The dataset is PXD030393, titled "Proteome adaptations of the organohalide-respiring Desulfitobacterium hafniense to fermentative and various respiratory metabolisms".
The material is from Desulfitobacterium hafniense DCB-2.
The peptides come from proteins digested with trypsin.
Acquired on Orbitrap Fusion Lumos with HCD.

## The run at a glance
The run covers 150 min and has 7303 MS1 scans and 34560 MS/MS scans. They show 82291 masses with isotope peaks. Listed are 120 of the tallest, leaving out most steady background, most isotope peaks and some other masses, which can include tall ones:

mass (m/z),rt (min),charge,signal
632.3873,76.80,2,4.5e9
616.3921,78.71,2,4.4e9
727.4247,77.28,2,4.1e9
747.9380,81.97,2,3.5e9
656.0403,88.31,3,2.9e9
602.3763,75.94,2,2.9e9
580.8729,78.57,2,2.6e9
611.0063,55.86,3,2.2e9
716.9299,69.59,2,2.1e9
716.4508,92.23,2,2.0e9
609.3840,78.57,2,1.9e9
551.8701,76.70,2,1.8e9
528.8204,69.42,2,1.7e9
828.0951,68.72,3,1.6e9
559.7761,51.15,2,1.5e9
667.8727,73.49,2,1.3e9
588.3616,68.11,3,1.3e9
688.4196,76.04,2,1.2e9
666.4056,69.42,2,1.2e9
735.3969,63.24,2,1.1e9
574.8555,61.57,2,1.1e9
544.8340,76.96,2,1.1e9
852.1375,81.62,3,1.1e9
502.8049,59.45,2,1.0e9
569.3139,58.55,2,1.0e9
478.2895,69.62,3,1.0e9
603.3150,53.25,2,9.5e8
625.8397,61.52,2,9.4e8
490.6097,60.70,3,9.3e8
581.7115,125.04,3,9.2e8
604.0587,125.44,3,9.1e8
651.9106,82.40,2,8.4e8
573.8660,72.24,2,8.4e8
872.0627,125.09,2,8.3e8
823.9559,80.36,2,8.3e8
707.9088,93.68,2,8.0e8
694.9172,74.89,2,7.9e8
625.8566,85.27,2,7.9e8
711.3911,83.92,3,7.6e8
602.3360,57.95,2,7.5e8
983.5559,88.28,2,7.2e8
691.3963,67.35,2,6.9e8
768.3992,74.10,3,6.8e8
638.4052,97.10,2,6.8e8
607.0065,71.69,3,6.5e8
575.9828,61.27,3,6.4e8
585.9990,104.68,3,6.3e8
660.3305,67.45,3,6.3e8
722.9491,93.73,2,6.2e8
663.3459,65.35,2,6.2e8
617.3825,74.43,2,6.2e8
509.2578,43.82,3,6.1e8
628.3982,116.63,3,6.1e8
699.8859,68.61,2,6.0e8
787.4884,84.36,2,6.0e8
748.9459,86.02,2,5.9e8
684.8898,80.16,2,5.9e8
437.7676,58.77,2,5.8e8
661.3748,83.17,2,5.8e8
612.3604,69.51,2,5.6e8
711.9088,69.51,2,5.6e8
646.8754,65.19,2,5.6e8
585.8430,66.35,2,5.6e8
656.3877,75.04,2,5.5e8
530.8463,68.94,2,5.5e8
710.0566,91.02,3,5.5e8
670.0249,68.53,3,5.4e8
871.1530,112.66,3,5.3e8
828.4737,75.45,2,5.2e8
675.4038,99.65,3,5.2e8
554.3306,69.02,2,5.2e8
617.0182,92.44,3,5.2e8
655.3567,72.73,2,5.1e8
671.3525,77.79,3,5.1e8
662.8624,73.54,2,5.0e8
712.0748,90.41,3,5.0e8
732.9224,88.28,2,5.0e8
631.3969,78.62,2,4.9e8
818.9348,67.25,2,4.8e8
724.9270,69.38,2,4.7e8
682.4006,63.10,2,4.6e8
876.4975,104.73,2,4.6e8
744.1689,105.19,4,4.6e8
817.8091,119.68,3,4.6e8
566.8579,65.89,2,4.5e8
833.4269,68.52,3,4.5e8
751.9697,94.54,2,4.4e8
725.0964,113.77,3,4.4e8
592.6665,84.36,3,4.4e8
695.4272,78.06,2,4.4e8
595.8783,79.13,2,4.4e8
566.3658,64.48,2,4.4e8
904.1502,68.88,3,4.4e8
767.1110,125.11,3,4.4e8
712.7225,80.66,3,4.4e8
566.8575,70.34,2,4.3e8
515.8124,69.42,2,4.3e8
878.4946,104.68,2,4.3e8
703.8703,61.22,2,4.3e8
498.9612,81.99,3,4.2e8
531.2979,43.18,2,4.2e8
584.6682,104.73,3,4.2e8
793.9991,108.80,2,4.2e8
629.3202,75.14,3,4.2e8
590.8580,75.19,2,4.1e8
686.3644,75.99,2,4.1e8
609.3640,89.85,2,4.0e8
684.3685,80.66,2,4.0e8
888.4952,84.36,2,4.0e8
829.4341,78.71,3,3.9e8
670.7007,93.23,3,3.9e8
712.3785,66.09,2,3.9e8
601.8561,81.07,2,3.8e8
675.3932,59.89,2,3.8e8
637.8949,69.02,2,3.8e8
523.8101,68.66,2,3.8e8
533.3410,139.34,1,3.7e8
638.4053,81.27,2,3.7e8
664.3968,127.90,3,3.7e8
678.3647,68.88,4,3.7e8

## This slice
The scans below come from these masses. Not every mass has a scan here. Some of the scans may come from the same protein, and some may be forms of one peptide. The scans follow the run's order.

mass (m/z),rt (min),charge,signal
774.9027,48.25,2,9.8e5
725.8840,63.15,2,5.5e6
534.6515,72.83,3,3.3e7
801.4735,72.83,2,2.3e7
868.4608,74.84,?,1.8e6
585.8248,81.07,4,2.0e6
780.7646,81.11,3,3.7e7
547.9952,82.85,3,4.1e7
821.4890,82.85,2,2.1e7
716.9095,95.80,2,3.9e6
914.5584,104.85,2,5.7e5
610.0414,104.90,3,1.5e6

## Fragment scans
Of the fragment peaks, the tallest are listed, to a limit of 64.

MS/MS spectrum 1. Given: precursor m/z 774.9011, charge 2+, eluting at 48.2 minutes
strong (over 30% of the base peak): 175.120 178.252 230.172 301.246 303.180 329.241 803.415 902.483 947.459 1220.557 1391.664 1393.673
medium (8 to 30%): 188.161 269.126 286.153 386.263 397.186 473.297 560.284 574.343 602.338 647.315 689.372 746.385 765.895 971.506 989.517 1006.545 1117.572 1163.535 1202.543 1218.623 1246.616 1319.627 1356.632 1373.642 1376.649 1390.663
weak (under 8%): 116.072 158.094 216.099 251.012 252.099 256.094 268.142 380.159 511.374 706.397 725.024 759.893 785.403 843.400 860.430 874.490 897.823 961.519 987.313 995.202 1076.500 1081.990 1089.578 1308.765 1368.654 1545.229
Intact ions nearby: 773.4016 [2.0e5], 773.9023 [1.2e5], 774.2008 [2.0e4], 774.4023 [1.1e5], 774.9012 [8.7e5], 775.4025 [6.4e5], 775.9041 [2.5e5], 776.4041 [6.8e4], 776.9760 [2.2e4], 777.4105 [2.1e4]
Sequence: [+229.1629]-VGSESNVSQEQR
Conf.: very high
Alternative assignments: none found
Peaks accounted for: y1-NH3+ (158.09); y1+ (175.12); internal SQ (216.10); tag ion (230.17); y2-NH3+ (286.15); a1+ (301.25); y2+ (303.18); b1+ (329.24); b2+ (386.26); b3+ (473.30); y4+ (560.28); a4+ (574.34); b4+ (602.34); y5+ (647.32); b5+ (689.37); y6+ (746.39); precursor-H2O++ (765.90); b6-H2O+ (785.40); b6+ (803.42); y7-NH3+ (843.40); y7+ (860.43); a7+ (874.49); b7+ (902.48); y8+ (947.46); a8+ (961.52); b8-H2O+ (971.51); b8+ (989.52); y9+ (1076.50); a9+ (1089.58); b9+ (1117.57); y10+ (1163.54); y11-H2O+ (1202.54); a10+ (1218.62); y11+ (1220.56); b10+ (1246.62)

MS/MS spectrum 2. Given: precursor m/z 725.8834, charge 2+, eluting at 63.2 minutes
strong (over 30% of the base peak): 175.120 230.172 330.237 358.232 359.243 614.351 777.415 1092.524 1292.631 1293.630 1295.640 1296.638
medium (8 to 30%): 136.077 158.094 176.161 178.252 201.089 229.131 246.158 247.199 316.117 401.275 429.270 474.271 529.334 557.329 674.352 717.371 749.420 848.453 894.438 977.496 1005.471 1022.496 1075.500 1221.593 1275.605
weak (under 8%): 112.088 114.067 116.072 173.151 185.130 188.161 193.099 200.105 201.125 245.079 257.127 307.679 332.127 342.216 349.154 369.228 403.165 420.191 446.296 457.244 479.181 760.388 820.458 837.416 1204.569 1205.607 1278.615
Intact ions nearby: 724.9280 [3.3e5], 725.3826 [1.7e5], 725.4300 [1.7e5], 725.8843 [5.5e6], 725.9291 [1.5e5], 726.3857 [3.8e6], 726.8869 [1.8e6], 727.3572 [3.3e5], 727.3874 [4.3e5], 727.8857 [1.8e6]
Sequence: [+229.1629]-QAQGYAEDIAR
Conf.: very high
Alternative assignments: none found
Peaks accounted for: Imm-R-NH3 (112.09); Imm-Y (136.08); y1-NH3+ (158.09); y1+ (175.12); internal IA (185.13); internal AQ (200.11); internal AE (201.09); y2-NH3+ (229.13); tag ion (230.17); internal ED (245.08); y2+ (246.16); internal AQG (257.13); internal AED (316.12); a1+ (330.24); y3-NH3+ (342.22); internal QGY (349.15); b1+ (358.23); y3+ (359.24); a2+ (401.28); internal AQGY (420.19); b2+ (429.27); y4-NH3+ (457.24); y4+ (474.27); internal YAED (479.18); a3+ (529.33); b3+ (557.33); b4+ (614.35); y6+ (674.35); precursor-NH3++ (717.37); a5+ (749.42); b5-NH3+ (760.39); b5+ (777.42); a6+ (820.46); y7+ (837.42); b6+ (848.45); y8+ (894.44); b7+ (977.50); y9-NH3+ (1005.47); y9+ (1022.50); b8-NH3+ (1075.50); b8+ (1092.52); b9+ (1205.61)

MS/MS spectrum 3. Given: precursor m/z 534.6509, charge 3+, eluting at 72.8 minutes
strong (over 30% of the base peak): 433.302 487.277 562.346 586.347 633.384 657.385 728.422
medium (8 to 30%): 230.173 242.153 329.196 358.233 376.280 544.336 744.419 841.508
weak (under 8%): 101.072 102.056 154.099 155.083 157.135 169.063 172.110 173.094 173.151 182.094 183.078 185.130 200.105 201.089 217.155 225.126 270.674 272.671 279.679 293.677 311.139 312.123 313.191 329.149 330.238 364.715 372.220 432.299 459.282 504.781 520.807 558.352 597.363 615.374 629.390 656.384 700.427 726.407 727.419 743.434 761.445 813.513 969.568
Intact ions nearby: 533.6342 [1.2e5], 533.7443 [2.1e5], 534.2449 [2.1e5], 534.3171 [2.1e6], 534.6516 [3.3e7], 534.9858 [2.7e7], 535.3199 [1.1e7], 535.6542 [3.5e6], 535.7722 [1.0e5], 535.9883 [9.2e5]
Sequence: [+229.1629]-QEVAALQAEGK[+229.1629]
Conf.: very high
Alternative assignments: none found
Peaks accounted for: Imm-Q (101.07); Imm-E (102.06); internal AL-CO (157.14); internal QA-CO (172.11); internal AE-CO (173.09); internal AE-H2O (183.08); internal AL (185.13); internal QA (200.11); internal AE (201.09); y2++ (217.16); tag ion (230.17); internal LQ (242.15); y3-H2O++ (272.67); internal QAE-H2O (311.14); internal ALQ (313.19); internal QAE (329.15); a1+ (330.24); b1+ (358.23); y5-H2O++ (372.22); y1+ (376.28); y2+ (433.30); a2+ (459.28); b2+ (487.28); y3-H2O+ (544.34); a3+ (558.35); y3+ (562.35); b3+ (586.35); y4-H2O+ (615.37); a4+ (629.39); y4+ (633.38); b4+ (657.39); a5+ (700.43); b5+ (728.42); y5-H2O+ (743.43); y5-NH3+ (744.42); y5+ (761.45); a6+ (813.51); b6+ (841.51); b7+ (969.57)

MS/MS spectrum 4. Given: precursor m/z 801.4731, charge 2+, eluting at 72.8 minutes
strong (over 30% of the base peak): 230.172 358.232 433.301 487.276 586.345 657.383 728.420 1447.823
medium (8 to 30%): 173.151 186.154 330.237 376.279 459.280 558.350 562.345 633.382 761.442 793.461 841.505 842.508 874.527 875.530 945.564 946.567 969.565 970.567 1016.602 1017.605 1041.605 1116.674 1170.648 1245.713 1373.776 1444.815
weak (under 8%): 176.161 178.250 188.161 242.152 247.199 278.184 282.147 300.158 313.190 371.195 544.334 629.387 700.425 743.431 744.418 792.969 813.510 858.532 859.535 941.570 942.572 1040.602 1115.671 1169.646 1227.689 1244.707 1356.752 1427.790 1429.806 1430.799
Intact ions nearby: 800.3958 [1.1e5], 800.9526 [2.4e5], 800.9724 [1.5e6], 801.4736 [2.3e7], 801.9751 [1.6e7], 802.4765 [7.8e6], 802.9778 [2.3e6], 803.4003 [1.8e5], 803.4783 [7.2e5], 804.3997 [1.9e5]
Same neutral mass as scan 3, at another charge and at about the same time. Shared peaks include that scan's b5+, b6+, b7+, y1+, y2+, y3+, y4+ and y5+.
Sequence: [+229.1629]-QEVAALQAEGK[+229.1629]
Conf.: very high
Alternative assignments: none found
Peaks accounted for: tag ion (230.17); internal LQ (242.15); internal EVA-H2O (282.15); internal EVA (300.16); internal ALQ (313.19); a1+ (330.24); b1+ (358.23); internal EVAA (371.20); y1+ (376.28); y2+ (433.30); a2+ (459.28); b2+ (487.28); y3-H2O+ (544.33); a3+ (558.35); y3+ (562.35); b3+ (586.35); a4+ (629.39); y4+ (633.38); b4+ (657.38); a5+ (700.43); b5+ (728.42); y5-H2O+ (743.43); y5-NH3+ (744.42); y5+ (761.44); a6+ (813.51); b6+ (841.51); b6+ 13C (842.51); y6+ (874.53); a7+ (941.57); y7+ (945.56); b7+ (969.57); y8+ (1016.60); b8+ (1040.60); y9+ (1115.67); b9+ (1169.65); y10-NH3+ (1227.69); y10+ (1244.71)

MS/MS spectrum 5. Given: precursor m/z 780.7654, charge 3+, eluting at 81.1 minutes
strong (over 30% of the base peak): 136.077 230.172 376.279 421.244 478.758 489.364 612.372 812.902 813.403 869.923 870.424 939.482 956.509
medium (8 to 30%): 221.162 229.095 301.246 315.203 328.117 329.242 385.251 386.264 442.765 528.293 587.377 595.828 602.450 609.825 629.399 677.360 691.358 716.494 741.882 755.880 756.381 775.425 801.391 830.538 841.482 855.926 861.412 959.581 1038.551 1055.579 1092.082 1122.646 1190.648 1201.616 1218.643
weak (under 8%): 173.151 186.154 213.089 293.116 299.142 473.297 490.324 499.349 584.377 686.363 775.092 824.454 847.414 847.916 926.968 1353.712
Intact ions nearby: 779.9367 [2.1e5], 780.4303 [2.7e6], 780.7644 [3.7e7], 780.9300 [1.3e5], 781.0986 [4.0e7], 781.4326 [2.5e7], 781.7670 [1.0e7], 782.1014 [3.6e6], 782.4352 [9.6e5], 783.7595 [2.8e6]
Sequence: [+229.1629]-VGSRPDDVYYENNIIK[+229.1629]
Conf.: very high
Alternative assignments: none found
Peaks accounted for: Imm-Y (136.08); internal PD (213.09); internal NN (229.10); tag ion (230.17); internal YE (293.12); a1+ (301.25); b4++ (315.20); internal PDD (328.12); b1+ (329.24); y1+ (376.28); b2+ (386.26); b6++ (421.24); b3+ (473.30); b7++ (478.76); y2+ (489.36); b8++ (528.29); y3+ (602.45); b9++ (609.83); b4-NH3+ (612.37); b4+ (629.40); b10++ (691.36); y4+ (716.49); b11++ (755.88); b11++ 13C (756.38); precursor-NH3+++ (775.09); precursor-NH3+++ 13C (775.43); b12++ (812.90); b12++ 13C (813.40); b6-NH3+ (824.45); y5+ (830.54); b6+ (841.48); b13-NH3++ (861.41); b13++ (869.92); b13++ 13C (870.42); b7-NH3+ (939.48); b7+ (956.51); y6+ (959.58); b8-NH3+ (1038.55); b8+ (1055.58); y7+ (1122.65); a9+ (1190.65); b9-NH3+ (1201.62); b9+ (1218.64)

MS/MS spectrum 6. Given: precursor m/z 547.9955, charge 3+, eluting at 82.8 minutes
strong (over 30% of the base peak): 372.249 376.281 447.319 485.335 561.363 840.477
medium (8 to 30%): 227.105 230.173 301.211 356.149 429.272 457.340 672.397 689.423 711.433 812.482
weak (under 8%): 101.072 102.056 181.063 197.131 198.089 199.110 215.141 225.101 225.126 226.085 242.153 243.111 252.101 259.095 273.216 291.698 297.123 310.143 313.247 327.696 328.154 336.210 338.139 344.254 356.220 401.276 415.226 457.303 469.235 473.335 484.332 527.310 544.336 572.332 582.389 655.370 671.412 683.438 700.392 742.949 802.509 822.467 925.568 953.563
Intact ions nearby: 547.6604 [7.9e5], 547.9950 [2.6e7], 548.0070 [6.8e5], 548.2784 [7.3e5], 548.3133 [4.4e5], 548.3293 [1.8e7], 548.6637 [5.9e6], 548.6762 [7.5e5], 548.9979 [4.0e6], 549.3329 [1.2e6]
Sequence: [+229.1629]-AALPEELQNAK[+229.1629]
Conf.: very high
Alternative assignments: none found
Peaks accounted for: Imm-Q (101.07); Imm-E (102.06); internal PE-CO (199.11); internal PE (227.11); tag ion (230.17); internal LQ (242.15); internal QN (243.11); internal EE (259.10); a1+ (273.22); b1+ (301.21); internal PEE-H2O (338.14); a2+ (344.25); internal PEE (356.15); b2+ (372.25); y1+ (376.28); y2+ (447.32); a3+ (457.34); internal LPEE (469.24); b3+ (485.34); y3-NH3+ (544.34); y3+ (561.36); b4+ (582.39); y4-H2O+ (671.41); y4-NH3+ (672.40); a5+ (683.44); y4+ (689.42); b5+ (711.43); y5+ (802.51); a6+ (812.48); b6-H2O+ (822.47); b6+ (840.48); a7+ (925.57); b7+ (953.56)

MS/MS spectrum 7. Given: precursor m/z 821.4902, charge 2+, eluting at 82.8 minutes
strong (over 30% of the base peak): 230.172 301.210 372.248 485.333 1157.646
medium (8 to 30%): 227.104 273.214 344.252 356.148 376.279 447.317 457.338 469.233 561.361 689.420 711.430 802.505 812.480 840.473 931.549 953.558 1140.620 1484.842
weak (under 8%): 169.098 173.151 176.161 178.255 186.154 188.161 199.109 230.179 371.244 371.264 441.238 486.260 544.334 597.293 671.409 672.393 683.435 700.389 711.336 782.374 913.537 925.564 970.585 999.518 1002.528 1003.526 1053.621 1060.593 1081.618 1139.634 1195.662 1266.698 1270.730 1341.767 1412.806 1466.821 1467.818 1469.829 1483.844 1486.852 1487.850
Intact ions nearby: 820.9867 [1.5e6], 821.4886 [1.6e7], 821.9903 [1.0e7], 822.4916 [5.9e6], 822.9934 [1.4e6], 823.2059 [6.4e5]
Same neutral mass as scan 6, at another charge and at about the same time. Shared peaks include scan 6's b5+, b6+, b7+, y1+, y2+, y3+, y4+ and y5+.
Sequence: [+229.1629]-AALPEELQNAK[+229.1629]
Conf.: very high
Alternative assignments: none found
Peaks accounted for: internal PE-CO (199.11); internal PE (227.10); tag ion (230.17); a1+ (273.21); b1+ (301.21); a2+ (344.25); internal PEE (356.15); b2+ (372.25); y1+ (376.28); y2+ (447.32); a3+ (457.34); internal LPEE (469.23); b3+ (485.33); y3-NH3+ (544.33); y3+ (561.36); internal PEELQ (597.29); y4-H2O+ (671.41); y4-NH3+ (672.39); a5+ (683.44); y4+ (689.42); internal PEELQN (711.34); b5+ (711.43); y5+ (802.51); precursor-H2O++ (812.48); b6+ (840.47); y6-H2O+ (913.54); a7+ (925.56); y6+ (931.55); b7+ (953.56); a8+ (1053.62); y7+ (1060.59); b8+ (1081.62); y8-H2O+ (1139.63); y8-NH3+ (1140.62); y8+ (1157.65); b9+ (1195.66); b10+ (1266.70); y9+ (1270.73); y10+ (1341.77)

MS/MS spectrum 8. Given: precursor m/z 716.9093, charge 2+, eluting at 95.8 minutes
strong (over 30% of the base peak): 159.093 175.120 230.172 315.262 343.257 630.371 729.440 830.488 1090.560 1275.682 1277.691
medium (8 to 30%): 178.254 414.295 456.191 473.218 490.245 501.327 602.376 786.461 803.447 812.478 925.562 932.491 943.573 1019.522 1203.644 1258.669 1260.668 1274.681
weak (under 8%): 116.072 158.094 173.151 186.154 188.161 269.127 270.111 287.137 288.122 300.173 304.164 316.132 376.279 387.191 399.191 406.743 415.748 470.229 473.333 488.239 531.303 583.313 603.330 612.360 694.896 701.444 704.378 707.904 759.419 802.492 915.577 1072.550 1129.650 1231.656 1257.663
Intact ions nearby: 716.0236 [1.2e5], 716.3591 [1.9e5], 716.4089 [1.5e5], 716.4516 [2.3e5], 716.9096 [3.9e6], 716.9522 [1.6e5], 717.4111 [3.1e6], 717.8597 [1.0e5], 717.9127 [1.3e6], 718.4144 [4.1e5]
Sequence: [+229.1629]-IASEVTLWER
Conf.: low
Alternative assignments: [+229.1629]-LASEVTIWER [low]
Peaks accounted for (best match): y1-NH3+ (158.09); Imm-W (159.09); y1+ (175.12); tag ion (230.17); internal ASE-H2O (270.11); y2-NH3+ (287.14); internal ASE (288.12); internal LW (300.17); y2+ (304.16); a1+ (315.26); internal WE (316.13); b1+ (343.26); internal ASEV (387.19); b2+ (414.30); y3-NH3+ (473.22); a3+ (473.33); y3+ (490.25); b3+ (501.33); a4+ (602.38); y4+ (603.33); b4-H2O+ (612.36); b4+ (630.37); a5+ (701.44); y5+ (704.38); precursor-H2O++ (707.90); b5+ (729.44); a6+ (802.49); y6+ (803.45); b6-H2O+ (812.48); b6+ (830.49); a7+ (915.58); b7-H2O+ (925.56); y7+ (932.49); b7+ (943.57); y8+ (1019.52); y9-H2O+ (1072.55); y9+ (1090.56); b8+ (1129.65)

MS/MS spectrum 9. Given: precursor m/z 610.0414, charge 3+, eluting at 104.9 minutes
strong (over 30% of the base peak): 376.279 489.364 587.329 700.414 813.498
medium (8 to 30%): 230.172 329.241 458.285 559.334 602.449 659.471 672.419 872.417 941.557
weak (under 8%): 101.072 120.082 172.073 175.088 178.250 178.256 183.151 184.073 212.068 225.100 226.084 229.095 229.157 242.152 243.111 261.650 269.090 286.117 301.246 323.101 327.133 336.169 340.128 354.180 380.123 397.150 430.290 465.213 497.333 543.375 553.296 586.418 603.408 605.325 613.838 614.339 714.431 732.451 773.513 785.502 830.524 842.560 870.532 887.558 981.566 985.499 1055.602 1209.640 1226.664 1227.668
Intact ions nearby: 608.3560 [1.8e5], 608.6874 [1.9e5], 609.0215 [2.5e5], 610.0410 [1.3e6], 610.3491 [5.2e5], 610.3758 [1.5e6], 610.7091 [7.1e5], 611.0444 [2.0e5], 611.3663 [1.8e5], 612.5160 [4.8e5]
Sequence: [+229.1629]-VEELLQNNGIIK[+229.1629]
Conf.: very high
Alternative assignments: none found
Peaks accounted for: Imm-Q (101.07); internal NG (172.07); internal NN (229.10); tag ion (230.17); internal LQ (242.15); internal QN (243.11); internal NNG (286.12); a1+ (301.25); b1+ (329.24); y1+ (376.28); a2+ (430.29); b2+ (458.29); y2+ (489.36); a3+ (559.33); b3+ (587.33); y3+ (602.45); y4+ (659.47); a4+ (672.42); b4+ (700.41); y5+ (773.51); a5+ (785.50); b5+ (813.50); y6-NH3+ (870.53); y6+ (887.56); b6+ (941.56); b7+ (1055.60); b9-NH3+ (1209.64); b9+ (1226.66); b9+ 13C (1227.67)

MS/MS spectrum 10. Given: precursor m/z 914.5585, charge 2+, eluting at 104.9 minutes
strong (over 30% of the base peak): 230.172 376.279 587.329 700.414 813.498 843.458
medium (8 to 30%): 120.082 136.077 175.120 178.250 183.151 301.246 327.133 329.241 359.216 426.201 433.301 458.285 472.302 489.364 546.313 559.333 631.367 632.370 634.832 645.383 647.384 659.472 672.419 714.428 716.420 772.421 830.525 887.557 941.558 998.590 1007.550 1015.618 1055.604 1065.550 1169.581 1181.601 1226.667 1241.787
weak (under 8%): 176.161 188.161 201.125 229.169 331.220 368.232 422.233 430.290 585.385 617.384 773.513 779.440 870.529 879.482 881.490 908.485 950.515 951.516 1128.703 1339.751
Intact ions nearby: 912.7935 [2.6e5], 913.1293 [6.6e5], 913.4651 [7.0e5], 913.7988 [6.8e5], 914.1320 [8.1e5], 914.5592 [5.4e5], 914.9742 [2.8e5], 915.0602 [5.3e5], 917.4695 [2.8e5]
Same neutral mass as scan 9, at another charge and at about the same time. The peaks in common include scan 9's b6+, b7+, b9+, y1+, y2+, y4+, y5+ and y6+.
Sequence: [+229.1629]-VEELLQNNGIIK[+229.1629]
Conf.: very high
Alternative assignments: none found
Peaks accounted for: tag ion (230.17); a1+ (301.25); b1+ (329.24); y1+ (376.28); a2+ (430.29); b2+ (458.29); y2+ (489.36); a3+ (559.33); b3+ (587.33); y4+ (659.47); a4+ (672.42); b4+ (700.41); y5+ (773.51); b5+ (813.50); y6-NH3+ (870.53); y6+ (887.56); b6+ (941.56); y7-NH3+ (998.59); y7+ (1015.62); b7+ (1055.60); y8+ (1128.70); b9+ (1226.67); y9+ (1241.79); b10+ (1339.75)

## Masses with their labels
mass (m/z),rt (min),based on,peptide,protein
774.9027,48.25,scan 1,[+229.1629]-VGSESNVSQEQR,Binding-protein-dependent transport systems inner membrane component (B8G211)
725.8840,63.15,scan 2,[+229.1629]-QAQGYAEDIAR,ATPase (B8FRT5)
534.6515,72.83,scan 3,[+229.1629]-QEVAALQAEGK[+229.1629],folD
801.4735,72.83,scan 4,[+229.1629]-QEVAALQAEGK[+229.1629],folD
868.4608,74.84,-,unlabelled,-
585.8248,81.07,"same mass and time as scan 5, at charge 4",[+229.1629]-VGSRPDDVYYENNIIK[+229.1629],folD
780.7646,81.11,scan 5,[+229.1629]-VGSRPDDVYYENNIIK[+229.1629],folD
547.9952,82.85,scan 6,[+229.1629]-AALPEELQNAK[+229.1629],ATPase (B8FRT5)
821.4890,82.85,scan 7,[+229.1629]-AALPEELQNAK[+229.1629],ATPase (B8FRT5)
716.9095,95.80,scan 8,[+229.1629]-IASEVTLWER (I or L uncertain),Binding-protein-dependent transport systems inner membrane component (B8G211)
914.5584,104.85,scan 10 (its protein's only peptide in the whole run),[+229.1629]-VEELLQNNGIIK[+229.1629],DNA-3-methyladenine glycosylase I (B8FR58) (rests on one peptide)
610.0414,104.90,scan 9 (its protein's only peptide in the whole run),[+229.1629]-VEELLQNNGIIK[+229.1629],DNA-3-methyladenine glycosylase I (B8FR58) (rests on one peptide)

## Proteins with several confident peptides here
- Scans 1 and 8: 2 peptides of Binding-protein-dependent transport systems inner membrane component (Dhaf_1272, B8G211). These scans cover residues 46-57 and 182-191 of its 332 residues.
- Scans 2, 6 and 7: 2 peptides of ATPase (Dhaf_3829, B8FRT5). These scans cover residues 52-62 and 102-112 of its 177 residues.
- Scans 3, 4 and 5: 2 peptides of Bifunctional protein FolD (folD, B8FUX8). These scans cover residues 20-30 and 39-54 of its 281 residues.